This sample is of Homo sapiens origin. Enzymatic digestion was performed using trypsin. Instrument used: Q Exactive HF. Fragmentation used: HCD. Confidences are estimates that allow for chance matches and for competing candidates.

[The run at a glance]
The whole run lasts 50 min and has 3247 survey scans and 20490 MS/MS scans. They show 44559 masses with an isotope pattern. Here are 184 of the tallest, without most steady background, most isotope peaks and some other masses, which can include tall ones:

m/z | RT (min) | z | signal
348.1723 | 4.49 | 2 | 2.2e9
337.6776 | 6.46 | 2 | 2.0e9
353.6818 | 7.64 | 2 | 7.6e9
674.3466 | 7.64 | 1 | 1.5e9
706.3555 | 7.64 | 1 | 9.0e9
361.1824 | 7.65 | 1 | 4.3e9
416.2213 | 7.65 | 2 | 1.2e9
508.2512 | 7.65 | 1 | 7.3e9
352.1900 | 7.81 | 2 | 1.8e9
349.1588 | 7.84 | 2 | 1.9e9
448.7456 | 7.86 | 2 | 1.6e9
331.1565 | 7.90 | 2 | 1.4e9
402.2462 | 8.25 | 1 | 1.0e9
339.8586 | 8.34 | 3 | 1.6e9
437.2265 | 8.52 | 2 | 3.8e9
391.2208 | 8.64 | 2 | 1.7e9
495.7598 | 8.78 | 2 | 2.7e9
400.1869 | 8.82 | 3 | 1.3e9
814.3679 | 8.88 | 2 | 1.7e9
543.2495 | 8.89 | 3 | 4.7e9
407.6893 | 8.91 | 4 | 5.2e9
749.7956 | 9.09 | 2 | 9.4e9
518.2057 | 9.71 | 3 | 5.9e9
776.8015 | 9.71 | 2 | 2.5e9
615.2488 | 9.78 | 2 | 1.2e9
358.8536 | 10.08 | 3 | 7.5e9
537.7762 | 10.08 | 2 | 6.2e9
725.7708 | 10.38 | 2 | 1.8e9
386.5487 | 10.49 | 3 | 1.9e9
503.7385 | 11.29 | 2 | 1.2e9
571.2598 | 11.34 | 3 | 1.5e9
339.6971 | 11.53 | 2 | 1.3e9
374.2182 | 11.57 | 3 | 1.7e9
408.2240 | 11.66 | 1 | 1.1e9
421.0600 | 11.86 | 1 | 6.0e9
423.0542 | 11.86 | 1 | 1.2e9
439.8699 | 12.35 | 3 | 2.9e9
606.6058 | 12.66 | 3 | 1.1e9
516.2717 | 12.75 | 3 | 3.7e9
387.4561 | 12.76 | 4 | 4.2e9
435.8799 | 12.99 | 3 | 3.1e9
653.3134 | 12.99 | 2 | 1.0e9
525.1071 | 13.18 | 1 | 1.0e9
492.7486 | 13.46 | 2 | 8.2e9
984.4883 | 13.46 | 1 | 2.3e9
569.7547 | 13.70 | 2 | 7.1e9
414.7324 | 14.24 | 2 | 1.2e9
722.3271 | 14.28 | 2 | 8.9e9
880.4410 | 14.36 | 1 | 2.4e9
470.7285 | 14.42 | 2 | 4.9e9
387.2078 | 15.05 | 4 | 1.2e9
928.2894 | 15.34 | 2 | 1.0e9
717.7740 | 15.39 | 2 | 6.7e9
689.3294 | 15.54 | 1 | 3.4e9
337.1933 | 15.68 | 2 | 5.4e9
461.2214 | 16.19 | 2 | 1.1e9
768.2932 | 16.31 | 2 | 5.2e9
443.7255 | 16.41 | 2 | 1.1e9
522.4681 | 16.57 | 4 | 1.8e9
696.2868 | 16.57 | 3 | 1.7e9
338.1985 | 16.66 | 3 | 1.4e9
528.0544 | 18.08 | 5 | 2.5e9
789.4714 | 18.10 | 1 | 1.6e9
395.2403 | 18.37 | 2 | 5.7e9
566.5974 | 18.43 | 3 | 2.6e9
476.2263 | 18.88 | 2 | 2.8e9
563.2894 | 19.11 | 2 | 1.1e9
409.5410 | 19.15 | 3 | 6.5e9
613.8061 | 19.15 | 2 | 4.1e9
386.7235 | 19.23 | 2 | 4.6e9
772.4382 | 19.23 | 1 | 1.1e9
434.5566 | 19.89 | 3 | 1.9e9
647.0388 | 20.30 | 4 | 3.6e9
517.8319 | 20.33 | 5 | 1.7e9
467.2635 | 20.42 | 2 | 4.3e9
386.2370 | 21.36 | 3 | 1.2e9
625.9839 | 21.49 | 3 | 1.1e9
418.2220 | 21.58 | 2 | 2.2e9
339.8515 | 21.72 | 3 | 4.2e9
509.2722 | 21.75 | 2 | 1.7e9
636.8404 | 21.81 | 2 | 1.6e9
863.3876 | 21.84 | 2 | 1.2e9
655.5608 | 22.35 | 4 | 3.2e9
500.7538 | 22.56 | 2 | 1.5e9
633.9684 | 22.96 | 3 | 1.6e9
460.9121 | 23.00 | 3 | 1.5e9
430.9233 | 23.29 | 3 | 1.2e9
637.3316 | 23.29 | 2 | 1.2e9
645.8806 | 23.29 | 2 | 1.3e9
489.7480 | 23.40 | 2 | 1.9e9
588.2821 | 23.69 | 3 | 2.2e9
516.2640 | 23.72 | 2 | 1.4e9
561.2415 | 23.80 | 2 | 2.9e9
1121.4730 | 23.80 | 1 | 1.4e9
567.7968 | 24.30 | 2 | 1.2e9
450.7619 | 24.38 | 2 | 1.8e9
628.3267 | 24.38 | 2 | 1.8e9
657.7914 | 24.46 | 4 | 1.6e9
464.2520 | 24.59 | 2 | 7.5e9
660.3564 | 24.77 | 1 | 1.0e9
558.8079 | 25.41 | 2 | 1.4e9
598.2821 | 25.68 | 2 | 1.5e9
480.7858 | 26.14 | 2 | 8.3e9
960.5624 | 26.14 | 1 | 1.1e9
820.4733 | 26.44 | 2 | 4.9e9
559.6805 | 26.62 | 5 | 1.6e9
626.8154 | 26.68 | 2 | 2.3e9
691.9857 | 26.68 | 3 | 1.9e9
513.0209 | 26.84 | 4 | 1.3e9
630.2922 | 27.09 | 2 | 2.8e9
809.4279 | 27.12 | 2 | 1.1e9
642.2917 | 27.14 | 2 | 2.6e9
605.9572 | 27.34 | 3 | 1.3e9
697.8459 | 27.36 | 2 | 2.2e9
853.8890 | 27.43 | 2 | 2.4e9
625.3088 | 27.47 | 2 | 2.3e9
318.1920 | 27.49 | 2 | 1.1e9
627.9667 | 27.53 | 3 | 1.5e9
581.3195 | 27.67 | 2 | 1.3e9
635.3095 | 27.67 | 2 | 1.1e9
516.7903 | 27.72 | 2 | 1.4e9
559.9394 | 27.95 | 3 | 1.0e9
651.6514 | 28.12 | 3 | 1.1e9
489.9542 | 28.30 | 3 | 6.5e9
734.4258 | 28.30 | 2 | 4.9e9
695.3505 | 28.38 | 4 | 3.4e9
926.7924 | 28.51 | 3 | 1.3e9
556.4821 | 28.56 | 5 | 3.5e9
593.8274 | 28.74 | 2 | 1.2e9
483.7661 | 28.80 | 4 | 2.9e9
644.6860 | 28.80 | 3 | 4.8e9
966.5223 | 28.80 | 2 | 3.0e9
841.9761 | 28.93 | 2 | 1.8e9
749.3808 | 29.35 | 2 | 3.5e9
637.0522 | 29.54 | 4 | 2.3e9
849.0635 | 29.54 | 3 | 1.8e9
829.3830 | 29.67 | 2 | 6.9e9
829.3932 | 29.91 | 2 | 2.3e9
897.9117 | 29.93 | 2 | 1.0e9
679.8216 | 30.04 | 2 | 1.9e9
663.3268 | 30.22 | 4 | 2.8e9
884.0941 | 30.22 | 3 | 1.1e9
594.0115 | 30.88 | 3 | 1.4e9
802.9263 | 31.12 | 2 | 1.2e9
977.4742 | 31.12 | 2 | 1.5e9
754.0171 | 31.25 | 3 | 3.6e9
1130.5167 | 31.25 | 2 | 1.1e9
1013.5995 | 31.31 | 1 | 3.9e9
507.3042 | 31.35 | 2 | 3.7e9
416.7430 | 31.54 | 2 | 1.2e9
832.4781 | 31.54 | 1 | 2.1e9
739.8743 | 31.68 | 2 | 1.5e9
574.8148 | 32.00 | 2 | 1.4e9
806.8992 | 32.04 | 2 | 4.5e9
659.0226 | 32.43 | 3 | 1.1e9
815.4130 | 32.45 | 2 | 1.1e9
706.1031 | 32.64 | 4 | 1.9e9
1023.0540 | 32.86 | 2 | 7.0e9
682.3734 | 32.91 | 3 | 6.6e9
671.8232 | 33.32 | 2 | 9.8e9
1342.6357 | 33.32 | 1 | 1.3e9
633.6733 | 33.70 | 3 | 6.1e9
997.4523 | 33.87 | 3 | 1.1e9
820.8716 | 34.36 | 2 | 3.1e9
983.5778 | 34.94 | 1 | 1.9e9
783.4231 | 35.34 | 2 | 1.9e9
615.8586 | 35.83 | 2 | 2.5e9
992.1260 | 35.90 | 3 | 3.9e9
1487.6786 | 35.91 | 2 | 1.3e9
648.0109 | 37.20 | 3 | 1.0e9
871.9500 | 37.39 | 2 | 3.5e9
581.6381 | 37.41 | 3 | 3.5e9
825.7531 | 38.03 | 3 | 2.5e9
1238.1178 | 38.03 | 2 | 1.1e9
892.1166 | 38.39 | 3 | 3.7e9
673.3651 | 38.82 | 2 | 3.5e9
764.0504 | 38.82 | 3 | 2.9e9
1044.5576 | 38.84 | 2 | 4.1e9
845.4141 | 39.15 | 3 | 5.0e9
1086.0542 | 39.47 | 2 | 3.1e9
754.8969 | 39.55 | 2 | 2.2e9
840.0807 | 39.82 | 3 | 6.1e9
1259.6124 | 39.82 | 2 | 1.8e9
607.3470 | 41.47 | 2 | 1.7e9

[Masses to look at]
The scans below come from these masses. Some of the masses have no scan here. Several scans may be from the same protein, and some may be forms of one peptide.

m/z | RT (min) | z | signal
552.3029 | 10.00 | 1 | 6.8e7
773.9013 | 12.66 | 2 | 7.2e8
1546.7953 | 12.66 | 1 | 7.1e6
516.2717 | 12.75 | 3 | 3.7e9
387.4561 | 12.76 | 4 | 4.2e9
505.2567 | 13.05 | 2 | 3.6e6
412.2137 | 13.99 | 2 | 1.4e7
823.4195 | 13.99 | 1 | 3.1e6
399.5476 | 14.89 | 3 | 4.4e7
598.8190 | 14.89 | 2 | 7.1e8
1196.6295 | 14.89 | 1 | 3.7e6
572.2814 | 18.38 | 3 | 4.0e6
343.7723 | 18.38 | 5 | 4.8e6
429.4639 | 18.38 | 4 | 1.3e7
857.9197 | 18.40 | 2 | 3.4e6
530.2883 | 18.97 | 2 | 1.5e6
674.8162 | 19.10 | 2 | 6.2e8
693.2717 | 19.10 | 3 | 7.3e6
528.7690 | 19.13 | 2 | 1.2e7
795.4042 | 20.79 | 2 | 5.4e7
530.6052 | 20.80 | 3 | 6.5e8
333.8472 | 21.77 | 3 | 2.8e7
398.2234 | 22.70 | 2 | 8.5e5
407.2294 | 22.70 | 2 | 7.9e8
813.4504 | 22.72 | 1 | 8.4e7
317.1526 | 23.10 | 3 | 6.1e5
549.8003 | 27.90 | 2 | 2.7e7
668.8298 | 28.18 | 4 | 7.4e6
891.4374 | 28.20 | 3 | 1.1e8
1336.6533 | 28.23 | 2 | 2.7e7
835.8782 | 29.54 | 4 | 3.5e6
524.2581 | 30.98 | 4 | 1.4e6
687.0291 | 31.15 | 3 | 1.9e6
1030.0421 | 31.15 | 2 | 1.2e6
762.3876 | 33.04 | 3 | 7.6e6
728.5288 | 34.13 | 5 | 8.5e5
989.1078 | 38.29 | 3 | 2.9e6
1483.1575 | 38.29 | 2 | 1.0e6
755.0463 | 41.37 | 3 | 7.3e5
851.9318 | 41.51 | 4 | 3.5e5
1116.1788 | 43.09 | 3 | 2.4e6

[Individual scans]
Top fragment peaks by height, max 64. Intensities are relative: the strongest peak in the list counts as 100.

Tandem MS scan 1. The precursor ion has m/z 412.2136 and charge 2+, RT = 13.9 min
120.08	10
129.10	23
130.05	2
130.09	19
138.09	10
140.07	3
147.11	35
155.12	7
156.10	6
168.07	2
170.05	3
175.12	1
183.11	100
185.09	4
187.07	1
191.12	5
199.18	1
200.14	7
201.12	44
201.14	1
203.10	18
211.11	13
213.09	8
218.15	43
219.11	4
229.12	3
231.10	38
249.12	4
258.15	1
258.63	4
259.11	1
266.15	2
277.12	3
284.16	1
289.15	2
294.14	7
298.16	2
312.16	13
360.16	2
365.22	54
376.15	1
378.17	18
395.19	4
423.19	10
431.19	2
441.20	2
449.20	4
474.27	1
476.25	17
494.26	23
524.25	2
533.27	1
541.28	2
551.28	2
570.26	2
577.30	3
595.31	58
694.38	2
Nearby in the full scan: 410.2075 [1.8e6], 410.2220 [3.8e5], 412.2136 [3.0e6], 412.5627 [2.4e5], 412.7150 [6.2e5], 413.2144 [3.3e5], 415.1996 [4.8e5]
Fragment matches:
147.11: y1
218.15: y2
365.22: y3
494.26: y4
595.31: y5
298.16: y5 2+
694.38: y6
229.12: b2
129.10: y1-H2O
130.09: y1-NH3
200.14: y2-H2O
476.25: y4-H2O
577.30: y5-H2O
289.15: y5-H2O 2+
211.11: b2-H2O
312.16: b3-H2O
441.20: b4-H2O
201.12: a2
191.12: int(FA-CO)
203.10: int(TE-CO)
213.09: int(TE-H2O)
219.11: int(FA)
231.10: int(TE)
249.12: int(EF-CO)
259.11: int(EF-H2O)
277.12: int(EF)
360.16: int(TEF-H2O)
378.17: int(TEF)
449.20: int(TEFA)
120.08: imm. F
Proposed sequence: EVTEFAK (almost certain)
Source protein: Albumin (ALB, P02768)

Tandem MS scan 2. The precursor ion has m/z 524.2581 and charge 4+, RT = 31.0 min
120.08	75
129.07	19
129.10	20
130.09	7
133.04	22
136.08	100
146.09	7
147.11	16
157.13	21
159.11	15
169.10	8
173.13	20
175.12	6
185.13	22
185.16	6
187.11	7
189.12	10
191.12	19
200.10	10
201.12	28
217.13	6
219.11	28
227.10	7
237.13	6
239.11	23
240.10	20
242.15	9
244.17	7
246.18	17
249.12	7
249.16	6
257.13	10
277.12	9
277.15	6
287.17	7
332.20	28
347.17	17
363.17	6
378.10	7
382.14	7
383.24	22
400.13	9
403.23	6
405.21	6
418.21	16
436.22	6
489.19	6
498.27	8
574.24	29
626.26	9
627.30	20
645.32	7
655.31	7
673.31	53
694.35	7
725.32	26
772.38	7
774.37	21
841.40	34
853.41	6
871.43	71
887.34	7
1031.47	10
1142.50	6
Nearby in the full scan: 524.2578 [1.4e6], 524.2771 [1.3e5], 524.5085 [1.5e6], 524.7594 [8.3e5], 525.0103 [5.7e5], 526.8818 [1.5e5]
Fragment matches:
147.11: y1
246.18: y2
383.24: y3
498.27: y4
627.30: y5
774.37: y6
871.43: y7
436.22: y7 2+
1031.47: y8
185.13: b2
332.20: b3
403.23: b4
694.35: b6
129.10: y1-H2O
130.09: y1-NH3
853.41: y7-H2O
1142.50: y9-NH3
157.13: a2
191.12: int(AF-CO)
200.10: int(AQ)
219.11: int(AF)
237.13: int(HV)
242.15: int(LQ)
249.12: int(FE-CO)
249.16: int(YL-CO)
257.13: int(QQ)
277.12: int(FE)
277.15: int(YL)
347.17: int(FAQ)
363.17: int(AQY)
382.14: int(EDH)
405.21: int(QYL)
418.21: int(AFAQ)
489.19: int(PFED)
626.26: int(PFEDH)
725.32: int(PFEDHV)
120.08: imm. F
133.04: imm. C(cam)
136.08: imm. Y
Proposed sequence: IAFAQYLQQC[+57.0215]PFEDHVK (almost certain)
Source protein: Albumin (ALB, P02768)

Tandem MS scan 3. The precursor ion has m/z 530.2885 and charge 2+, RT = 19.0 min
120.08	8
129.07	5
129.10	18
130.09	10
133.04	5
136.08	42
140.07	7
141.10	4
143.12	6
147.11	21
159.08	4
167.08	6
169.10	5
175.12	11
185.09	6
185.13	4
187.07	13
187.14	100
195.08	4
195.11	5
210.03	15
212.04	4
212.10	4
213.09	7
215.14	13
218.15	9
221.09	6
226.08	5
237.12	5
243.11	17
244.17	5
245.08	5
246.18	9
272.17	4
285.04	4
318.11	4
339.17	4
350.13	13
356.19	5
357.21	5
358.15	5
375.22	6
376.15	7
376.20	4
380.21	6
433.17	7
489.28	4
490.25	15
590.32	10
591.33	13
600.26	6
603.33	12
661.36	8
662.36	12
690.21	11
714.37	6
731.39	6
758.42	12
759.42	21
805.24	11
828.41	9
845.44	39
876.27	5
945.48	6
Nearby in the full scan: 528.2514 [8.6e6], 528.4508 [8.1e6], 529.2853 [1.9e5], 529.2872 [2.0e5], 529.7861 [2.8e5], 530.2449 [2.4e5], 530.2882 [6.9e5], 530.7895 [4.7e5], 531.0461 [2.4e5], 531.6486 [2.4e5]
Fragment matches:
147.11: y1
246.18: y2
375.22: y3
490.25: y4
603.33: y5
731.39: y6
845.44: y7
215.14: b2
129.10: y1-H2O
130.09: y1-NH3
357.21: y3-H2O
714.37: y6-NH3
828.41: y7-NH3
187.14: a2
356.19: int(LNQ)
Proposed sequence: TLNQIDEVK (almost certain)
Source protein: Alpha-2-HS-glycoprotein (AHSG, P02765)

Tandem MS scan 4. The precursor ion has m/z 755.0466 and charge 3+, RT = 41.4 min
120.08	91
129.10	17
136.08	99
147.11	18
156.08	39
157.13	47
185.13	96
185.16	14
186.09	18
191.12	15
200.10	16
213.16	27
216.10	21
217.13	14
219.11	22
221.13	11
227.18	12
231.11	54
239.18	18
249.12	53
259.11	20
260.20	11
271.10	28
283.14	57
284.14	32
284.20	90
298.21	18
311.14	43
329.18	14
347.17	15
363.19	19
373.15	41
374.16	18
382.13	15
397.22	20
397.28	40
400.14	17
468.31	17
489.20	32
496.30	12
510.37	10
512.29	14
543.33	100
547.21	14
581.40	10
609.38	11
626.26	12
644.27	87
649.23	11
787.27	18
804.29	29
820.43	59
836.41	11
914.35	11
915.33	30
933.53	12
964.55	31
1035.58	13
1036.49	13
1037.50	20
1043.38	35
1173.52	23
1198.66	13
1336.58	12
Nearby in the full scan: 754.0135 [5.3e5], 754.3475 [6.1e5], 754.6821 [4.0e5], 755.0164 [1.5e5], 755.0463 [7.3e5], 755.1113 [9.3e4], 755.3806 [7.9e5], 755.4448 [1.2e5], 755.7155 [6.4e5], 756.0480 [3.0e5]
Fragment matches:
156.08: y1
271.10: y2
400.14: y3
547.21: y4
644.27: y5
804.29: y6
1173.52: y9
1336.58: y10
185.13: b2
284.20: b3
397.28: b4
510.37: b5
581.40: b6
382.13: y3-H2O
626.26: y5-H2O
914.35: y7-H2O
915.33: y7-NH3
1043.38: y8-NH3
157.13: a2
185.16: int(LV-CO)
191.12: int(AF-CO)
200.10: int(AQ)
213.16: int(LV)
219.11: int(AF)
227.18: int(LI)
298.21: int(LIA)
347.17: int(FAQ)
489.20: int(PFED)
120.08: imm. F
136.08: imm. Y
Proposed sequence: ALVLIAFAQYLQQC[+57.0215]PFEDH (almost certain)
Source protein: Albumin (ALB, P02768)

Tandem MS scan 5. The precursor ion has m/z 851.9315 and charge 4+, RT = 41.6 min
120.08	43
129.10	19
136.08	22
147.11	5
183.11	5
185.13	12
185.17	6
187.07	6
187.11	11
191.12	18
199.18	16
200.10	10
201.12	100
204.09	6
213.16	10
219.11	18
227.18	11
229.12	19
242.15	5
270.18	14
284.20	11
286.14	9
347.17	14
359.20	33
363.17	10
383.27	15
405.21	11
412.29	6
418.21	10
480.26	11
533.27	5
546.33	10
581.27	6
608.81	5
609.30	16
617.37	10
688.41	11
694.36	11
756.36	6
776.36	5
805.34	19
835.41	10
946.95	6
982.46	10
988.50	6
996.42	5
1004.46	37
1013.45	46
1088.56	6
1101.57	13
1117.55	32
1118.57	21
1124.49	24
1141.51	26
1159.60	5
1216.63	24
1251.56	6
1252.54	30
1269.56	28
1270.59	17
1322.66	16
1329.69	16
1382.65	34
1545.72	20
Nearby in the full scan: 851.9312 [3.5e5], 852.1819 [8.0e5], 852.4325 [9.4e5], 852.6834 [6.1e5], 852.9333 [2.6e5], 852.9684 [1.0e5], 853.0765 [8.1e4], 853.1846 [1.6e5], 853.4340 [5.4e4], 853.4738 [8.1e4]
Fragment matches:
147.11: y1
480.26: y4
609.30: y5
756.36: y6
1013.45: y8
1141.51: y9
1269.56: y10
1382.65: y11
1545.72: y12
229.12: b2
286.14: b3
805.34: b7
1004.46: b9
1117.55: b10
1216.63: b11
608.81: b11 2+
1329.69: b12
129.10: y1-H2O
835.41: y7-H2O
418.21: y7-H2O 2+
996.42: y8-NH3
1124.49: y9-NH3
1251.56: y10-H2O
1252.54: y10-NH3
201.12: a2
185.13: int(AL)
185.17: int(LV-CO)
187.07: int(GE)
191.12: int(AF-CO)
199.18: int(LI-CO)
200.10: int(AQ)
213.16: int(LV)
219.11: int(AF)
227.18: int(LI)
242.15: int(LQ)
284.20: int(ALV)
347.17: int(FAQ)
363.17: int(AQY)
405.21: int(QYL)
412.29: int(KALV)
533.27: int(QYLQ)
120.08: imm. F
136.08: imm. Y
Proposed sequence: DLGEENFKALVLIAFAQYLQQC[+57.0215]PFED[-18.0106]HVK (more likely than not)
Source protein: Albumin (ALB, P02768), if the peptide is right

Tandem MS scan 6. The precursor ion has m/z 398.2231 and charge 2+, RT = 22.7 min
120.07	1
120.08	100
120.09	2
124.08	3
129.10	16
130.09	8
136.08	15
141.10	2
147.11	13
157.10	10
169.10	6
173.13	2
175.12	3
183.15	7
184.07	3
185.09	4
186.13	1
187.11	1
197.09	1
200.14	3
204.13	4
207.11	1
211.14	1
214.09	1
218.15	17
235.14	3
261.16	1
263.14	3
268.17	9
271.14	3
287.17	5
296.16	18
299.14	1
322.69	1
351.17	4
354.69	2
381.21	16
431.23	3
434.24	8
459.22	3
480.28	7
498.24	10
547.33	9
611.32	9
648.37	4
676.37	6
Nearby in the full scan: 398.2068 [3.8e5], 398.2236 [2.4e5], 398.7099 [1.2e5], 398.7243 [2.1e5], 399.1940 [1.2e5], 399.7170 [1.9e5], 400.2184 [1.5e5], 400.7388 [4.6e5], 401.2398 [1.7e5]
Fragment matches:
147.11: y1
218.15: y2
381.21: y3
480.28: y4
648.37: y6
129.10: y1-H2O
130.09: y1-NH3
200.14: y2-H2O
141.10: int(S[-18.0106]V-CO)
169.10: int(S[-18.0106]V)
235.14: int(VY-CO)
263.14: int(VY)
268.17: int(S[-18.0106]VV)
431.23: int(S[-18.0106]VVY)
120.08: imm. F
136.08: imm. Y
Proposed sequence: FS[-18.0106]VVYAK (highly likely)
Source protein: Alpha-2-HS-glycoprotein (AHSG, P02765)

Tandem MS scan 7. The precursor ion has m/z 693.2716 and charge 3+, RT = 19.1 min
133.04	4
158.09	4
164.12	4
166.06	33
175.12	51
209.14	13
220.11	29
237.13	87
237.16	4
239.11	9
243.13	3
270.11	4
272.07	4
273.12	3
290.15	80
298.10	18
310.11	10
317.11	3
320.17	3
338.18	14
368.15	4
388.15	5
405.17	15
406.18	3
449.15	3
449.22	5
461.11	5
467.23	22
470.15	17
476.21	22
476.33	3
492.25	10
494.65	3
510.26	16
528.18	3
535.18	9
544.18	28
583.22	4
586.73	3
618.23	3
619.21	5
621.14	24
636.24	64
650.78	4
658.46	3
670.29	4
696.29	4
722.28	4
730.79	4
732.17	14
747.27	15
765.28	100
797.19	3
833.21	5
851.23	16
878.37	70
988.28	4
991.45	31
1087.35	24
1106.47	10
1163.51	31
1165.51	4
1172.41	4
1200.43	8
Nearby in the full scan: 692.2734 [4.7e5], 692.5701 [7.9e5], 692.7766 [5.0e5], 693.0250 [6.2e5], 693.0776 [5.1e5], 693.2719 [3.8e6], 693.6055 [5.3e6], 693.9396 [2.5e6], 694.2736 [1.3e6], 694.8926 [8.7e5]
Fragment matches:
175.12: y1
290.15: y2
405.17: y3
476.21: y4
636.24: y5
765.28: y6
878.37: y7
991.45: y8
1106.47: y9
1163.51: y10
650.78: y11 2+
730.79: y12 2+
237.13: b2
338.18: b3
467.23: b4
1087.35: b9
544.18: b9 2+
158.09: y1-NH3
273.12: y2-NH3
388.15: y3-NH3
619.21: y5-NH3
310.11: y5-NH3 2+
747.27: y6-H2O
722.28: y12-NH3 2+
320.17: b3-H2O
449.22: b4-H2O
449.15: b7-H2O 2+
535.18: b9-H2O 2+
209.14: a2
239.11: int(HT)
243.13: int(LE)
298.10: int(C[+57.0215]H)
368.15: int(HTE)
470.15: int(C[+57.0215]HGD)
133.04: imm. C(cam)
Proposed sequence: VHTEC[+47.9847]C[+57.0215]HGDLLEC[+57.0215]ADDR (highly likely)
Source protein: Albumin (ALB, P02768)

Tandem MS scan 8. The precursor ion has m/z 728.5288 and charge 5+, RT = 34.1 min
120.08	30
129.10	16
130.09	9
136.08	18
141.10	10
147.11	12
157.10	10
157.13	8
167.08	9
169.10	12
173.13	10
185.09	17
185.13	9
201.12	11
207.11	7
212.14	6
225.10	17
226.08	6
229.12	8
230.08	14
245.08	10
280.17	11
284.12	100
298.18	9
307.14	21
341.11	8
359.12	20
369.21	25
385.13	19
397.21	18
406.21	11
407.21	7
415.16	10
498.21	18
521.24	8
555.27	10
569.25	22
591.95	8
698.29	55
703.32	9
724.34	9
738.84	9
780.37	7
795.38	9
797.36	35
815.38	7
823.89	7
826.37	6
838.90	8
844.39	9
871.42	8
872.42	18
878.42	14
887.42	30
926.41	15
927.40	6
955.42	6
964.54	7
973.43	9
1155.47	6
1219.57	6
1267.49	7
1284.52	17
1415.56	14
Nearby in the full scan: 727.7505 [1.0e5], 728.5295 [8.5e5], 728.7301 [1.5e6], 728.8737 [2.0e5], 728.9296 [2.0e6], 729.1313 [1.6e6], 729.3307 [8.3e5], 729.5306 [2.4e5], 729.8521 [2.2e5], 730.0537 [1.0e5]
Fragment matches:
147.11: y1
307.14: y2
406.21: y3
521.24: y4
225.10: b2
385.13: b3
498.21: b4
569.25: b5
698.29: b6
797.36: b7
926.41: b8
1155.47: b10
1284.52: b11
1415.56: b12
129.10: y1-H2O
130.09: y1-NH3
1267.49: b11-NH3
280.17: int(LPS-H2O)
284.12: int(PAD)
298.18: int(LPS)
341.11: int(END-H2O)
359.12: int(END)
369.21: int(PSLA)
397.21: int(PADL)
415.16: int(MPAD)
555.27: int(PSLAAD)
120.08: imm. F
Proposed sequence: SHC[+57.0215]IAEVENDEMPADLPSLAADFVESK[+162.0528]DVC[+57.0215]K (about even)
Source protein: Albumin (ALB, P02768), if the peptide is right

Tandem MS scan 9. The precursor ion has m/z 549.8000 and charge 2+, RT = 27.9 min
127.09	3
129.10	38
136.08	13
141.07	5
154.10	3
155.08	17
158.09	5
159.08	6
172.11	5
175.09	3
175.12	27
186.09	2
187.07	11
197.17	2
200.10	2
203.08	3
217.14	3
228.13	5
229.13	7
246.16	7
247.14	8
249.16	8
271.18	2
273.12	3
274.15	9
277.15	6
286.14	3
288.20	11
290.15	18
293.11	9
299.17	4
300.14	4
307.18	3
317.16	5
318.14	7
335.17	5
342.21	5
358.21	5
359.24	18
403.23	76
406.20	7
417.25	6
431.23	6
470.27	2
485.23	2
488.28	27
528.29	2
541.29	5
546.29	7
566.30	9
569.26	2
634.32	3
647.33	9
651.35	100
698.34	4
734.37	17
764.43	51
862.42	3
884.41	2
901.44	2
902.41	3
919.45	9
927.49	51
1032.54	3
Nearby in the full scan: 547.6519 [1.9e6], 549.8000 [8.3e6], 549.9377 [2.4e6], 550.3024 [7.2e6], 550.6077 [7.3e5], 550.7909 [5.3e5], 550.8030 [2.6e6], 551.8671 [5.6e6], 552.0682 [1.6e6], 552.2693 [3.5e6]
Fragment matches:
175.12: y1
246.16: y2
359.24: y3
488.28: y4
651.35: y5
764.43: y6
927.49: y7
172.11: b1
335.17: b2
158.09: y1-NH3
229.13: y2-NH3
342.21: y3-NH3
470.27: y4-H2O
634.32: y5-NH3
317.16: b2-H2O
318.14: b2-NH3
431.23: b3-NH3
307.18: a2
541.29: precursor-NH3 2+
249.16: int(YL-CO)
277.15: int(YL)
293.11: int(YE)
406.20: int(LYE)
569.26: int(YLYE)
136.08: imm. Y
Proposed sequence: [+43.0058]-KYLYEIAR (highly likely)
Source protein: Albumin (ALB, P02768)

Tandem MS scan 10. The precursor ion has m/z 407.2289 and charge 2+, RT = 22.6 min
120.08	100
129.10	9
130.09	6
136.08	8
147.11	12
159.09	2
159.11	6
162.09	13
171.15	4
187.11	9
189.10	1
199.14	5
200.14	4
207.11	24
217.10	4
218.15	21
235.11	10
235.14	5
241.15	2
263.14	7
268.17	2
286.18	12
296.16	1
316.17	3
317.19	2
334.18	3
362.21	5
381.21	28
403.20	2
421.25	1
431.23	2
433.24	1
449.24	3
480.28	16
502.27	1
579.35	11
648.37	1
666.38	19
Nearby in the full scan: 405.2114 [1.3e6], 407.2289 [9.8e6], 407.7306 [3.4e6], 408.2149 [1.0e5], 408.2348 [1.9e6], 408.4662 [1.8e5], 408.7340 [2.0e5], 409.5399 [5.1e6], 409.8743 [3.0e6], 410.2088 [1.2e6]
Compared with scan 6, this peptide measures about 18.01 Da heavier. Recurring here: that scan's y1, y2, y3 and y4. Shifted by that mass: that scan's y6 to 666.38.
Fragment matches:
147.11: y1
218.15: y2
381.21: y3
480.28: y4
579.35: y5
666.38: y6
235.11: b2
334.18: b3
433.24: b4
129.10: y1-H2O
130.09: y1-NH3
200.14: y2-H2O
648.37: y6-H2O
217.10: b2-H2O
316.17: b3-H2O
207.11: a2
159.11: int(SV-CO)
171.15: int(VV-CO)
187.11: int(SV)
199.14: int(VV)
235.14: int(VY-CO)
263.14: int(VY)
268.17: int(SVV-H2O)
286.18: int(SVV)
362.21: int(VVY)
449.24: int(SVVY)
120.08: imm. F
136.08: imm. Y
Proposed sequence: FSVVYAK (almost certain)
Source protein: Alpha-2-HS-glycoprotein (AHSG, P02765)

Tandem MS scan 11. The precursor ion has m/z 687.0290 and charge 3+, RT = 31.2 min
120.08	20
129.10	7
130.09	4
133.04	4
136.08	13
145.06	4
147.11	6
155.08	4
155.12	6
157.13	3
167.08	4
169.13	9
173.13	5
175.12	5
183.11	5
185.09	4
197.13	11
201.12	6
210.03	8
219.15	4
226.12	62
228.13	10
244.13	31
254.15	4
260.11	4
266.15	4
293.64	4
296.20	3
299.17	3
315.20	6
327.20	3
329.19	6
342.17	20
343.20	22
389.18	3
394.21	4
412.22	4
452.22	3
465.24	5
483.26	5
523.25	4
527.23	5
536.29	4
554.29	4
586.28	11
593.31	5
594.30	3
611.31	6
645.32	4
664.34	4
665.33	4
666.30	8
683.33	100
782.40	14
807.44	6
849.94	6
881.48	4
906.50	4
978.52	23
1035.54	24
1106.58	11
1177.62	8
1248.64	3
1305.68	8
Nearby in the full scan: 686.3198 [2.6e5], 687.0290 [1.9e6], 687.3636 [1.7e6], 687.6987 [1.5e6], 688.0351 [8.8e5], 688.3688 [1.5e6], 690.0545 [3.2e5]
Fragment matches:
175.12: y1
329.19: y3
586.28: y5
293.64: y5 2+
683.33: y6
342.17: y6 2+
782.40: y7
978.52: y9
1035.54: y10
1106.58: y11
1177.62: y12
1248.64: y13
1305.68: y14
145.06: b1
244.13: b2
343.20: b3
666.30: y6-NH3
849.94: y18-H2O 2+
226.12: b2-H2O
315.20: a3
155.08: int(GP)
167.08: int(PS-H2O)
169.13: int(PV-CO)
185.09: int(PS)
197.13: int(PV)
228.13: int(VQ)
254.15: int(GPV)
296.20: int(PVV)
299.17: int(VGAA)
327.20: int(VVQ)
412.22: int(VQPS)
483.26: int(PSVGAA)
133.04: imm. C(cam)
Proposed sequence: [+43.0058]-TVVQPSVGAAAGPVVPPC[+57.0215]PGR (highly likely)
Source protein: Alpha-2-HS-glycoprotein (AHSG, P02765)

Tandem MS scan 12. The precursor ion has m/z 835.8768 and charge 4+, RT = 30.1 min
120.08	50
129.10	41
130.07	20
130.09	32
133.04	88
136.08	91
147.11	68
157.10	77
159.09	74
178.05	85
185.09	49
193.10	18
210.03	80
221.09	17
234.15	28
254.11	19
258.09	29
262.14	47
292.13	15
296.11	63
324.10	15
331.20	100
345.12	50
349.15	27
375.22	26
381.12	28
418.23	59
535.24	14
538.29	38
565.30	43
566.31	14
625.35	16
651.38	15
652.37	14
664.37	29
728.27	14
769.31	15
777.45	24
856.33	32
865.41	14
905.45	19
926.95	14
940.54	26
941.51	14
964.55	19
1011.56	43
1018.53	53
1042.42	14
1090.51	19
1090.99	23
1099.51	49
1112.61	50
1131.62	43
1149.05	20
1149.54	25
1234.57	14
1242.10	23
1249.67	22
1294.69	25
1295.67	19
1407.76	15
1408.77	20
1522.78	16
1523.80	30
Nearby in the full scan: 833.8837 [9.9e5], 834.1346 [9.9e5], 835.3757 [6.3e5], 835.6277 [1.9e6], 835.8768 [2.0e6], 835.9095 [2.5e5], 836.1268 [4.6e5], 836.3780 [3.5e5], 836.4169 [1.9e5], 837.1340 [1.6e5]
Fragment matches: -
Proposed sequence: unassigned
Part of the spectrum fits: SPC[+57.0215]YGYQWVSEEHEEAHHTAYLVFSPSK (4+, m/z 835.38): y1 147.11, b2 185.09, y2 234.15, y3 331.20, b3 345.12, y4 418.23, y5 565.30, y6 664.37, b6 728.27, y7 777.45, b7 856.33, y9 1011.56

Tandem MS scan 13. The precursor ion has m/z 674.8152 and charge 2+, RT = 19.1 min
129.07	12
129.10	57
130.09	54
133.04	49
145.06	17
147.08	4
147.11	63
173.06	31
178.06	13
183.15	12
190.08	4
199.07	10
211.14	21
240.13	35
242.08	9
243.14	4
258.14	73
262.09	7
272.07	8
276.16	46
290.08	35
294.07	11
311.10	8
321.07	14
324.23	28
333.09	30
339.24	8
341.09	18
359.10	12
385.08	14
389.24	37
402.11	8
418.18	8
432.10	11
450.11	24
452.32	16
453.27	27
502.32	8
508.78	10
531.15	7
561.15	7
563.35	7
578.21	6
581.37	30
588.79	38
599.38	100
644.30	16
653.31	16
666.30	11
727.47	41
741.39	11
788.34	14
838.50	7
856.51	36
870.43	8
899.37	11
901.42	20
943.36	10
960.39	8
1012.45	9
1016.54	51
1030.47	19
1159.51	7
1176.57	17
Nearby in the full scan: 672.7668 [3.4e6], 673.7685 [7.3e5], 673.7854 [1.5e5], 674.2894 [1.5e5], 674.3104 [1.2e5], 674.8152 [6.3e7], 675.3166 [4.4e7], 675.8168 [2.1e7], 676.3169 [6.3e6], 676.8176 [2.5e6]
Fragment matches:
147.11: y1
276.16: y2
389.24: y3
502.32: y4
599.38: y5
727.47: y6
856.51: y7
1016.54: y8
508.78: y8 2+
1176.57: y9
588.79: y9 2+
173.06: b1
333.09: b2
960.39: b7
129.10: y1-H2O
130.09: y1-NH3
258.14: y2-H2O
581.37: y5-H2O
838.50: y7-H2O
943.36: b7-NH3
145.06: a1
666.30: precursor-NH3 2+
183.15: int(PL-CO)
211.14: int(PL)
243.14: int(LE)
262.09: int(C[+57.0215]E-CO)
272.07: int(C[+57.0215]E-H2O)
290.08: int(C[+57.0215]E)
321.07: int(C[+57.0215]C[+57.0215])
324.23: int(PLL)
339.24: int(KPL)
418.18: int(C[+57.0215]EK)
432.10: int(C[+57.0215]C[+57.0215]E-H2O)
450.11: int(C[+57.0215]C[+57.0215]E)
452.32: int(KPLL)
453.27: int(PLLE)
578.21: int(C[+57.0215]C[+57.0215]EK)
133.04: imm. C(cam)
Proposed sequence: [+43.0058]-EC[+57.0215]C[+57.0215]EKPLLEK (highly likely)
Source protein: Albumin (ALB, P02768)

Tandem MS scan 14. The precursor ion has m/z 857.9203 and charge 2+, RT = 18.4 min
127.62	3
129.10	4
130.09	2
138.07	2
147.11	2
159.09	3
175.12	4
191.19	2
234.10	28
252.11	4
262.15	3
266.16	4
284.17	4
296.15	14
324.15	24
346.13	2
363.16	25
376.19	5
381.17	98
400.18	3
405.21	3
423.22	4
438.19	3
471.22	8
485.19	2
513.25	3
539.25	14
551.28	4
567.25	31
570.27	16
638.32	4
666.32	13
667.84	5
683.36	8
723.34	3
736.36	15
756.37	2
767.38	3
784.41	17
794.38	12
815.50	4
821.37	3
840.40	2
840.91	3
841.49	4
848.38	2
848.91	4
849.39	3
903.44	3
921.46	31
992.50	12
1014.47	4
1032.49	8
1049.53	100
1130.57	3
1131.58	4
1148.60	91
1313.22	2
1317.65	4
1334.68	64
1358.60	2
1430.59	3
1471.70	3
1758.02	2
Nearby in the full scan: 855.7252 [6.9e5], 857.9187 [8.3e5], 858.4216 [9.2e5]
Fragment matches:
175.12: y1
262.15: y2
376.19: y3
513.25: y4
570.27: y5
683.36: y6
784.41: y7
921.46: y8
992.50: y9
1049.53: y10
1148.60: y11
1334.68: y12
667.84: y12 2+
736.36: y13 2+
381.17: b3
567.25: b4
666.32: b5
723.34: b6
794.38: b7
1032.49: b9
767.38: y7-NH3
1130.57: y11-H2O
1317.65: y12-NH3
363.16: b3-H2O
1014.47: b9-H2O
539.25: a4
638.32: a5
848.91: precursor-H2O 2+
252.11: int(HN)
296.15: int(WH-CO)
324.15: int(WH)
423.22: int(HWV)
159.09: imm. W
1131.58: y11-H2O isotope
Proposed sequence: GWHWVGAHTLGHNSR (almost certain)
Source protein: N-acetylmuramoyl-L-alanine amidase (PGLYRP2, Q96PD5)

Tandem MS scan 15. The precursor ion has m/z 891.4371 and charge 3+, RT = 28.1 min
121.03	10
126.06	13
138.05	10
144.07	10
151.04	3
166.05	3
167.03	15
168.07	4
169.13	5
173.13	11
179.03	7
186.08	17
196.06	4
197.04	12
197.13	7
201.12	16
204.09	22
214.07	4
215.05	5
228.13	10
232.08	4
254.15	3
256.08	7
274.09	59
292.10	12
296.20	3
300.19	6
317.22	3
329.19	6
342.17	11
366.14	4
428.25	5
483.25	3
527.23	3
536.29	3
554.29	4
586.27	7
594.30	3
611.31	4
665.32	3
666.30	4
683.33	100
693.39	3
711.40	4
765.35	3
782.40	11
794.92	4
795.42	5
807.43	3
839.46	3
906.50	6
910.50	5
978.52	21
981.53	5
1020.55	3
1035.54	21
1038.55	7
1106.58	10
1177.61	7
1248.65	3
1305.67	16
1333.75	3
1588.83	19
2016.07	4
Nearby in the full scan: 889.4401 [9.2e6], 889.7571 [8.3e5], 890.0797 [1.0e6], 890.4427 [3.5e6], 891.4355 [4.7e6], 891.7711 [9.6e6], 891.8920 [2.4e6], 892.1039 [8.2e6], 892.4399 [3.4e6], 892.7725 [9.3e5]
Fragment matches:
329.19: y3
586.27: y5
683.33: y6
342.17: y6 2+
782.40: y7
978.52: y9
1035.54: y10
1106.58: y11
1177.61: y12
1248.65: y13
1305.67: y14
1588.83: y17
794.92: y17 2+
201.12: b2
300.19: b3
428.25: b4
711.40: b7
839.46: b9
910.50: b10
981.53: b11
1038.55: b12
1333.75: b15
666.30: y6-NH3
693.39: b7-H2O
1020.55: b12-H2O
173.13: a2
138.05: ox HexNAc fragment
144.07: ox HexNAc fragment
168.07: ox HexNAc-2H2O
186.08: ox HexNAc-H2O
204.09: ox HexNAc
274.09: ox NeuAc-H2O
292.10: ox NeuAc
366.14: ox HexHexNAc
2016.07: Y0
169.13: int(PV-CO)
197.13: int(PV)
228.13: int(VQ)
254.15: int(GPV)
296.20: int(PVV)
483.25: int(PSVGAA)
795.42: y17 2+ isotope
Proposed sequence: TVVQPSVGAAAGPVVPPC[+57.0215]PGR plus O-linked sugar of composition HexNAc1Hex1NeuAc1 (+656.228 Da), site not determined (highly likely)
Source protein: Alpha-2-HS-glycoprotein (AHSG, P02765)

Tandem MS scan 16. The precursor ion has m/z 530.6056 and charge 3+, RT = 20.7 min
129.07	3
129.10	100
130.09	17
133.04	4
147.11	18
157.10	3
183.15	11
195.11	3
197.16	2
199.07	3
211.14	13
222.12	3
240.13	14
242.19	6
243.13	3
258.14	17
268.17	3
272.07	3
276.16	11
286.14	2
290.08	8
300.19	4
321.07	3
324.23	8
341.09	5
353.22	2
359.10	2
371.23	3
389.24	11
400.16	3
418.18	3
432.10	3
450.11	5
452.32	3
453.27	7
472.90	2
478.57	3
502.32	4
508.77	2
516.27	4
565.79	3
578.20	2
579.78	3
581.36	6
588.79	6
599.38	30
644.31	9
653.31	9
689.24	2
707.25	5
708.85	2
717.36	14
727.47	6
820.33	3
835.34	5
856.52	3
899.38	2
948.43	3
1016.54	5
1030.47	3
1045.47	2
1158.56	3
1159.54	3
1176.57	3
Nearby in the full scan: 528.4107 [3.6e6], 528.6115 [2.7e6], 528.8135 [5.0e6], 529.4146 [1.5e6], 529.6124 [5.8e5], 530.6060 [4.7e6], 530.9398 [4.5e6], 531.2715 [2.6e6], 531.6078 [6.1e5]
Relative to scan 13, this peptide measures about 241.18 Da heavier. The peaks in common include scan 13's y4, y5, y6, y7, y8, y8 2+, y9 and y9 2+.
Fragment matches:
147.11: y1
276.16: y2
389.24: y3
502.32: y4
599.38: y5
300.19: y5 2+
727.47: y6
856.52: y7
1016.54: y8
508.77: y8 2+
1176.57: y9
588.79: y9 2+
653.31: y10 2+
717.36: y11 2+
478.57: y11 3+
157.10: b1
130.09: y1-NH3
258.14: y2-H2O
371.23: y3-H2O
581.36: y5-H2O
1158.56: y9-H2O
1159.54: y9-NH3
579.78: y9-H2O 2+
644.31: y10-H2O 2+
708.85: y11-NH3 2+
268.17: b2-NH3
129.10: a1
183.15: int(PL-CO)
211.14: int(PL)
243.13: int(LE)
272.07: int(EC[+57.0215]-H2O)
290.08: int(EC[+57.0215])
321.07: int(C[+57.0215]C[+57.0215])
324.23: int(PLL)
400.16: int(KEC[+57.0215]-H2O)
418.18: int(KEC[+57.0215])
432.10: int(EC[+57.0215]C[+57.0215]-H2O)
450.11: int(EC[+57.0215]C[+57.0215])
452.32: int(KPLL)
453.27: int(PLLE)
578.20: int(KEC[+57.0215]C[+57.0215])
133.04: imm. C(cam)
Proposed sequence: [+43.0058]-LKEC[+57.0215]C[+57.0215]EKPLLEK (highly likely)
Source protein: Albumin (ALB, P02768)

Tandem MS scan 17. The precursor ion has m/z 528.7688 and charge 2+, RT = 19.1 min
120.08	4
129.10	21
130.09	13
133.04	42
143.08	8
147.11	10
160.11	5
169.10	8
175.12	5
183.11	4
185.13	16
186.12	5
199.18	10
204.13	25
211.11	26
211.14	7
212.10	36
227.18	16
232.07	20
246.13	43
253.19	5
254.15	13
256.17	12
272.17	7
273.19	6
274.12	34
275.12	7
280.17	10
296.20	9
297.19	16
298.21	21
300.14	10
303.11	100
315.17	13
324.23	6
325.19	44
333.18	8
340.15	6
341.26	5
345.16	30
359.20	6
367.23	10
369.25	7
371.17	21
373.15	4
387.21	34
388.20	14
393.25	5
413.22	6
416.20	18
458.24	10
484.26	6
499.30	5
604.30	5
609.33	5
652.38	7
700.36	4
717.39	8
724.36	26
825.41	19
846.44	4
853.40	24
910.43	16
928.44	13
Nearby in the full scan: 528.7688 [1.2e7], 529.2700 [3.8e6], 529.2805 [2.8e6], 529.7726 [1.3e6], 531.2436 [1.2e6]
Fragment matches:
147.11: y1
204.13: y2
333.18: y3
604.30: y5
717.39: y6
359.20: y6 2+
846.44: y7
211.11: b2
340.15: b3
609.33: b5
724.36: b6
853.40: b7
910.43: b8
129.10: y1-H2O
130.09: y1-NH3
186.12: y2-H2O
315.17: y3-H2O
700.36: y6-NH3
183.11: a2
825.41: a7
Proposed sequence: LD[-18.0106]ELRDEGK (highly likely)
Source protein: Albumin (ALB, P02768)

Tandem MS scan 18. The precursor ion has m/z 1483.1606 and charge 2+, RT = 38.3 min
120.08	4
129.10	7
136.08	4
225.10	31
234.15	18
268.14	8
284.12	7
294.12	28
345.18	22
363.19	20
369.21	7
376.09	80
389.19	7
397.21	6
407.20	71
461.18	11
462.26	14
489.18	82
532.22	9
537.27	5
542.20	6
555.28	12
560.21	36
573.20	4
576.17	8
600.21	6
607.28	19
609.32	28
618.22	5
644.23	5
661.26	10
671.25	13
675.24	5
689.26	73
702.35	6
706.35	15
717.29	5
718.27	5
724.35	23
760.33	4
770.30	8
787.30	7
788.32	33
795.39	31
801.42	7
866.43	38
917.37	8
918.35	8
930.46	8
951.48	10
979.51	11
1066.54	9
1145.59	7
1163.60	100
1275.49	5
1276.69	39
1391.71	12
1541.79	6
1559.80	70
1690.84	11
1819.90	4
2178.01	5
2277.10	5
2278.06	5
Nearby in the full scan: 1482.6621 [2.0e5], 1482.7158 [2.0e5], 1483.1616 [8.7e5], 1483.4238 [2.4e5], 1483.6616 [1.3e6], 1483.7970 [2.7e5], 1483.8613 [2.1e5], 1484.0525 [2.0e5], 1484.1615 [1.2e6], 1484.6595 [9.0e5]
Fragment matches:
234.15: y2
363.19: y3
462.26: y4
609.32: y5
724.35: y6
795.39: y7
866.43: y8
979.51: y9
1066.54: y10
1163.60: y11
1276.69: y12
1391.71: y13
1559.80: y15
1690.84: y16
225.10: b2
376.09: b3
489.18: b4
560.21: b5
689.26: b6
788.32: b7
917.37: b8
1275.49: b11
129.10: y1-H2O
345.18: y3-H2O
1145.59: y11-H2O
1541.79: y15-H2O
542.20: b5-H2O
671.25: b6-H2O
461.18: a4
532.22: a5
661.26: a6
760.33: a7
284.12: int(PAD)
369.21: int(PSLA)
555.28: int(PSLAAD)
120.08: imm. F
Proposed sequence: SHC[+47.9847]IAEVENDEMPADLPSLAADFVESK (highly likely)
Source protein: Albumin (ALB, P02768)

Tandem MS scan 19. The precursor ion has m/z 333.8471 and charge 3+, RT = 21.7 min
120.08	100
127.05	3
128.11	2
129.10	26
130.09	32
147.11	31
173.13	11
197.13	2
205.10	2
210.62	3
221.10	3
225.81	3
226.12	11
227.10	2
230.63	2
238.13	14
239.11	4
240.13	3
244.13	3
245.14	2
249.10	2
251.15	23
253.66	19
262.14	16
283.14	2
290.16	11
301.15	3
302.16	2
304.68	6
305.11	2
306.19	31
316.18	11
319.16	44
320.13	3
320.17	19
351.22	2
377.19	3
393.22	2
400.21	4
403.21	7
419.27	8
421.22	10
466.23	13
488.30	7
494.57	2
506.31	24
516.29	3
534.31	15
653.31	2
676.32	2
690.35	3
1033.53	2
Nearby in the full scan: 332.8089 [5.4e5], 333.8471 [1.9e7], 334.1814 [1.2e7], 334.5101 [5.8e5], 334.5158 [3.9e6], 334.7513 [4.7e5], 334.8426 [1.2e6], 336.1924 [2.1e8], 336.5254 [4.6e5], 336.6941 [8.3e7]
Fragment matches:
147.11: y1
262.14: y2
319.16: y3
466.23: y4
290.16: y5 2+
400.21: y7 2+
421.22: b4
534.31: b5
129.10: y1-H2O
130.09: y1-NH3
244.13: y2-H2O
301.15: y3-H2O
320.17: b3-H2O
403.21: b4-H2O
516.29: b5-H2O
173.13: a2
393.22: a4
506.31: a5
197.13: int(T[-18.0106]L)
205.10: int(FG)
221.10: int(HT[-18.0106])
251.15: int(LH)
320.13: int(FGD)
120.08: imm. F
Proposed sequence: SLHT[-18.0106]LFGDK (about even) or S[-18.0106]LHTLFGDK (less likely)
Same sequence; the site is what is uncertain.
Source protein: Albumin (ALB, P02768), if the peptide is right

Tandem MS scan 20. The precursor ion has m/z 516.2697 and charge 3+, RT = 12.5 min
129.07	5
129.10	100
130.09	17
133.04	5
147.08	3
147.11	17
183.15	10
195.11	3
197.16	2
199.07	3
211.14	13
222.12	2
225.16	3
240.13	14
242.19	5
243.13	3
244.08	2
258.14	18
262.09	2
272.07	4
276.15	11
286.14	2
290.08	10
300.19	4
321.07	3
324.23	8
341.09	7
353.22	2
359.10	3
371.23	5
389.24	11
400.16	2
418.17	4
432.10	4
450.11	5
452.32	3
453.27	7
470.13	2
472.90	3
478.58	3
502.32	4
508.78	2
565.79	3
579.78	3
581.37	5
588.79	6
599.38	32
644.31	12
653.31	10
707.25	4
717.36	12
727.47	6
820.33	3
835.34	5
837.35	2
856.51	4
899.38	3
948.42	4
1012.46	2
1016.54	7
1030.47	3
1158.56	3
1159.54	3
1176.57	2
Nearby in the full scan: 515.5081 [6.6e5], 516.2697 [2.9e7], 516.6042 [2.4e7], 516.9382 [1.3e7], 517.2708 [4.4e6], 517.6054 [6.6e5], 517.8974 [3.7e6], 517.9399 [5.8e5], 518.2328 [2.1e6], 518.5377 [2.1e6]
Against scan 16, the neutral mass is about 43.01 Da lighter. The peaks in common include that scan's y7, y8, y8 2+, y9, y9 2+, y10 2+, y11 2+ and y11 3+.
Fragment matches:
147.11: y1
276.15: y2
389.24: y3
502.32: y4
599.38: y5
300.19: y5 2+
727.47: y6
856.51: y7
1016.54: y8
508.78: y8 2+
1176.57: y9
588.79: y9 2+
653.31: y10 2+
717.36: y11 2+
478.58: y11 3+
242.19: b2
371.23: b3
820.33: b6
948.42: b7
1158.56: b9
579.78: b9 2+
129.10: y1-H2O
130.09: y1-NH3
258.14: y2-H2O
581.37: y5-H2O
1159.54: y9-NH3
644.31: y10-H2O 2+
225.16: b2-NH3
353.22: b3-H2O
183.15: int(PL-CO)
211.14: int(PL)
243.13: int(LE)
262.09: int(EC[+57.0215]-CO)
272.07: int(EC[+57.0215]-H2O)
290.08: int(EC[+57.0215])
321.07: int(C[+57.0215]C[+57.0215])
324.23: int(PLL)
400.16: int(KEC[+57.0215]-H2O)
418.17: int(KEC[+57.0215])
432.10: int(EC[+57.0215]C[+57.0215]-H2O)
450.11: int(EC[+57.0215]C[+57.0215])
452.32: int(KPLL)
453.27: int(PLLE)
133.04: imm. C(cam)
Proposed sequence: LKEC[+57.0215]C[+57.0215]EKPLLEK (almost certain)
Source protein: Albumin (ALB, P02768)

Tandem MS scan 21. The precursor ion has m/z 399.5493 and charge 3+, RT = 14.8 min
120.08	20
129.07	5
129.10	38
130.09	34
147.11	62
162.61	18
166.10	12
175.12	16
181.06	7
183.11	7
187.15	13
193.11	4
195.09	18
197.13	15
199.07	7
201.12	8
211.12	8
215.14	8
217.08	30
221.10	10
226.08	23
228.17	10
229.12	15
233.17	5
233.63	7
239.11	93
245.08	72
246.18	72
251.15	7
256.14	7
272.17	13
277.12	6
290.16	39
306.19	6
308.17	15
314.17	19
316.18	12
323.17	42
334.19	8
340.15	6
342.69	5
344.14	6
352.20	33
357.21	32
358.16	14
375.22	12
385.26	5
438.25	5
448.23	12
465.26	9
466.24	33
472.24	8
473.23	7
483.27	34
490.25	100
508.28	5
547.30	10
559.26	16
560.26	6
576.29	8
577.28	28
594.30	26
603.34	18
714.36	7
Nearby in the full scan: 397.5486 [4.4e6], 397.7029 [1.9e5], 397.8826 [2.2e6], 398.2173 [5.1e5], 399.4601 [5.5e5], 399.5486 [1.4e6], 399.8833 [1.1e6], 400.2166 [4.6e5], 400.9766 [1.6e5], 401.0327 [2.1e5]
Against scan 3, the neutral mass is about 137.06 Da heavier. The peaks in common include scan 3's y1, y2, y3, y4 and y5. Moved by the same mass: scan 3's b2 to 352.20 (b3 here).
Fragment matches:
147.11: y1
246.18: y2
375.22: y3
490.25: y4
603.34: y5
239.11: b2
352.20: b3
466.24: b4
233.63: b4 2+
594.30: b5
129.10: y1-H2O
130.09: y1-NH3
228.17: y2-H2O
357.21: y3-H2O
472.24: y4-H2O
473.23: y4-NH3
714.36: y6-NH3
221.10: b2-H2O
334.19: b3-H2O
448.23: b4-H2O
576.29: b5-H2O
577.28: b5-NH3
211.12: a2
438.25: a4
187.15: int(TL-CO)
197.13: int(TL-H2O)
201.12: int(ID-CO)
215.14: int(TL)
217.08: int(DE-CO)
229.12: int(ID)
245.08: int(DE)
340.15: int(IDE-H2O)
344.14: int(DEV)
358.16: int(IDE)
Proposed sequence: HTLNQIDEVK (highly likely)
Source protein: Alpha-2-HS-glycoprotein (AHSG, P02765)

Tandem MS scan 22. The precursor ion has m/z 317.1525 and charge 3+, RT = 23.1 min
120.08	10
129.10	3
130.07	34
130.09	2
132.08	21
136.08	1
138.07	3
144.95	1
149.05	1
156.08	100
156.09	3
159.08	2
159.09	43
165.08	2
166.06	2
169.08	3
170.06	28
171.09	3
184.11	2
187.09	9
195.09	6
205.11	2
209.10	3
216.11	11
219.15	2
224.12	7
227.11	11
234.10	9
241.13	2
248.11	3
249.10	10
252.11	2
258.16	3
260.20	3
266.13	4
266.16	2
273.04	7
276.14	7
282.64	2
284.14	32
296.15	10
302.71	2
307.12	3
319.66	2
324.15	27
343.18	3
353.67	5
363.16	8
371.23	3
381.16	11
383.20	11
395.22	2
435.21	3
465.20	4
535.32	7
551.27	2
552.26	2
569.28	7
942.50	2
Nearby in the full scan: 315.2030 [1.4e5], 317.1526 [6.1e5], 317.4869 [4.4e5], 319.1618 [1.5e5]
Relative to scan 14, this peptide measures about 765.39 Da lighter. Shared peaks include that scan's b3. Shifted by that mass: that scan's y8 to 156.08 (y1 here), y9 to 227.11 (y2 here), y10 to 284.14 (y3 here), y11 to 383.20 (y4 here), y12 to 569.28 (y5 here).
Fragment matches:
156.08: y1
227.11: y2
284.14: y3
383.20: y4
569.28: y5
353.67: y6 2+
381.16: b3
138.07: y1-H2O
209.10: y2-H2O
266.13: y3-H2O
363.16: b3-H2O
216.11: a2
296.15: int(WH-CO)
324.15: int(WH)
343.18: int(WVG)
159.09: imm. W
Proposed sequence: GWHWVGAH (almost certain)
Source protein: N-acetylmuramoyl-L-alanine amidase (PGLYRP2, Q96PD5)

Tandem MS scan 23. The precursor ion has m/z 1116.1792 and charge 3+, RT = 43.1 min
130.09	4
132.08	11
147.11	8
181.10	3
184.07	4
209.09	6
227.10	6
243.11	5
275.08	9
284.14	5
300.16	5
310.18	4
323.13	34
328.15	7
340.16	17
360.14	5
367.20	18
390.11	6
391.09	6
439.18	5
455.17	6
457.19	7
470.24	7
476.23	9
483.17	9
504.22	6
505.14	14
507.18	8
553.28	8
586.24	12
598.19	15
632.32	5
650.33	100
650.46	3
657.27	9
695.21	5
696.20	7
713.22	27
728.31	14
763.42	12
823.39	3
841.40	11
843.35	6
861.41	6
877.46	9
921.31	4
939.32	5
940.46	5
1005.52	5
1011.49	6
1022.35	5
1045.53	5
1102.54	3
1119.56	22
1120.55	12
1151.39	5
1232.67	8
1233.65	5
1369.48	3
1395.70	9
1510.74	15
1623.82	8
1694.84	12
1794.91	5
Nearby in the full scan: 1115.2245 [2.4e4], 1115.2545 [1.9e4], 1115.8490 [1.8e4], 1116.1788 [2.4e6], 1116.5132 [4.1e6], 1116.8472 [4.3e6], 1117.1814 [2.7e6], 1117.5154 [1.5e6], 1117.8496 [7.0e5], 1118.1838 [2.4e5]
Fragment matches:
147.11: y1
310.18: y2
367.20: y3
553.28: y4
650.33: y5
763.42: y6
877.46: y7
1005.52: y8
1119.56: y9
1395.70: y11
1510.74: y12
1623.82: y13
1694.84: y14
209.09: b2
323.13: b3
483.17: b4
598.19: b5
713.22: b6
939.32: b8
1369.48: b12
130.09: y1-NH3
1102.54: y9-NH3
695.21: b6-H2O
696.20: b6-NH3
921.31: b8-H2O
1022.35: b9-H2O
1151.39: b10-H2O
181.10: a2
455.17: a4
227.10: int(PE)
243.11: int(NQ)
275.08: int(NC[+57.0215])
284.14: int(PW)
300.16: int(AID)
328.15: int(PET)
360.14: int(ETE)
390.11: int(NC[+57.0215]D)
391.09: int(C[+57.0215]DD)
457.19: int(PETE)
470.24: int(INQN)
504.22: int(PWGY)
505.14: int(NC[+57.0215]DD)
586.24: int(PETEE)
657.27: int(PETEEA)
Proposed sequence: [-17.0265]-QPNC[+57.0215]DDPETEEAALVAIDYINQNLPWGYK (almost certain)
Source protein: Alpha-2-HS-glycoprotein (AHSG, P02765)

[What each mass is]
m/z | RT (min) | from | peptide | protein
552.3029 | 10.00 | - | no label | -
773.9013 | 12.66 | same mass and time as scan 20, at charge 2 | LKEC[+57.0215]C[+57.0215]EKPLLEK | ALB
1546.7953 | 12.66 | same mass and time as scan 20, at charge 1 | LKEC[+57.0215]C[+57.0215]EKPLLEK | ALB
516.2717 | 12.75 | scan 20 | LKEC[+57.0215]C[+57.0215]EKPLLEK | ALB
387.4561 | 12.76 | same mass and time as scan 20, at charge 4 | LKEC[+57.0215]C[+57.0215]EKPLLEK | ALB
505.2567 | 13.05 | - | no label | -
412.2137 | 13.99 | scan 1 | EVTEFAK | ALB
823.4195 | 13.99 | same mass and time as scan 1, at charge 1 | EVTEFAK | ALB
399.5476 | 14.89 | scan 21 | HTLNQIDEVK | AHSG
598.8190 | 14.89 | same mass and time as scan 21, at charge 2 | HTLNQIDEVK | AHSG
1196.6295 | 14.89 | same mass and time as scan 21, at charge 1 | HTLNQIDEVK | AHSG
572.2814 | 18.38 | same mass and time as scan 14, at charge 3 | GWHWVGAHTLGHNSR | PGLYRP2
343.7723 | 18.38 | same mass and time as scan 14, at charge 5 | GWHWVGAHTLGHNSR | PGLYRP2
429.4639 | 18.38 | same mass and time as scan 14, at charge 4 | GWHWVGAHTLGHNSR | PGLYRP2
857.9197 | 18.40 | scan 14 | GWHWVGAHTLGHNSR | PGLYRP2
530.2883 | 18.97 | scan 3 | TLNQIDEVK | AHSG
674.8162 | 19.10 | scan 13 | [+43.0058]-EC[+57.0215]C[+57.0215]EKPLLEK | ALB
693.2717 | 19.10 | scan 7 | VHTEC[+47.9847]C[+57.0215]HGDLLEC[+57.0215]ADDR | ALB
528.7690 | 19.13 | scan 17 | LD[-18.0106]ELRDEGK | ALB
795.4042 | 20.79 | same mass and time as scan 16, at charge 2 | [+43.0058]-LKEC[+57.0215]C[+57.0215]EKPLLEK | ALB
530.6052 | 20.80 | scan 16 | [+43.0058]-LKEC[+57.0215]C[+57.0215]EKPLLEK | ALB
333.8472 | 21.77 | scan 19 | SLHT[-18.0106]LFGDK (uncertain) | ALB, if the peptide is right
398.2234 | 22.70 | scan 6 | FS[-18.0106]VVYAK | AHSG
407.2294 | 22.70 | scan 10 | FSVVYAK | AHSG
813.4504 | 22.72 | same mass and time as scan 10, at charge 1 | FSVVYAK | AHSG
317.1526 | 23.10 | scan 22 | GWHWVGAH | PGLYRP2
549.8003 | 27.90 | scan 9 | [+43.0058]-KYLYEIAR | ALB
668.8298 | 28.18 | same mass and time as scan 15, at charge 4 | TVVQPSVGAAAGPVVPPC[+57.0215]PGR with O-linked sugar of composition HexNAc1Hex1NeuAc1 (+656.228 Da); the site is not settled | AHSG
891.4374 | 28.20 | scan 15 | TVVQPSVGAAAGPVVPPC[+57.0215]PGR plus O-linked sugar of composition HexNAc1Hex1NeuAc1 (+656.228 Da), site not determined | AHSG
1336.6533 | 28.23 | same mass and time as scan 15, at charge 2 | TVVQPSVGAAAGPVVPPC[+57.0215]PGR with O-linked sugar of composition HexNAc1Hex1NeuAc1 (+656.228 Da) (unlocalised) | AHSG
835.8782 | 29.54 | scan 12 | no label | -
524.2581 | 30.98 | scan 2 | IAFAQYLQQC[+57.0215]PFEDHVK | ALB
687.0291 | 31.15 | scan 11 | [+43.0058]-TVVQPSVGAAAGPVVPPC[+57.0215]PGR | AHSG
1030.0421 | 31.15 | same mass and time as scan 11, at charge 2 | [+43.0058]-TVVQPSVGAAAGPVVPPC[+57.0215]PGR | AHSG
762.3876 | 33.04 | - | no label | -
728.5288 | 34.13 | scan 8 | SHC[+57.0215]IAEVENDEMPADLPSLAADFVESK[+162.0528]DVC[+57.0215]K (only a guess) | ALB, if the peptide is right
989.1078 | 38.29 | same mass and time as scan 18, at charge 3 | SHC[+47.9847]IAEVENDEMPADLPSLAADFVESK | ALB
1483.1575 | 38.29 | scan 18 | SHC[+47.9847]IAEVENDEMPADLPSLAADFVESK | ALB
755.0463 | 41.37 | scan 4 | ALVLIAFAQYLQQC[+57.0215]PFEDH | ALB
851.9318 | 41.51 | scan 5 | DLGEENFKALVLIAFAQYLQQC[+57.0215]PFED[-18.0106]HVK (uncertain) | ALB, if the peptide is right
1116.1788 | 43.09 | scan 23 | [-17.0265]-QPNC[+57.0215]DDPETEEAALVAIDYINQNLPWGYK | AHSG

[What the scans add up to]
- Scans 1, 2, 4, 7, 9, 13, 16, 17, 18 and 20: 9 peptides of Albumin (ALB, P02768). These scans cover residues 45-65, 69-75, 161-168, 206-214, 265-281 and 299-337 of its 609 residues. Scans 5, 8 and 19 may belong here too.
- Scans 3, 6, 10, 11, 15, 21 and 23: 5 peptides of Alpha-2-HS-glycoprotein (AHSG, P02765). These scans cover residues 29-67, 125-131 and 341-361 of its 367 residues.
- Scans 14 and 22: 2 peptides of N-acetylmuramoyl-L-alanine amidase (PGLYRP2, Q96PD5). These scans cover residues 462-476 of its 576 residues.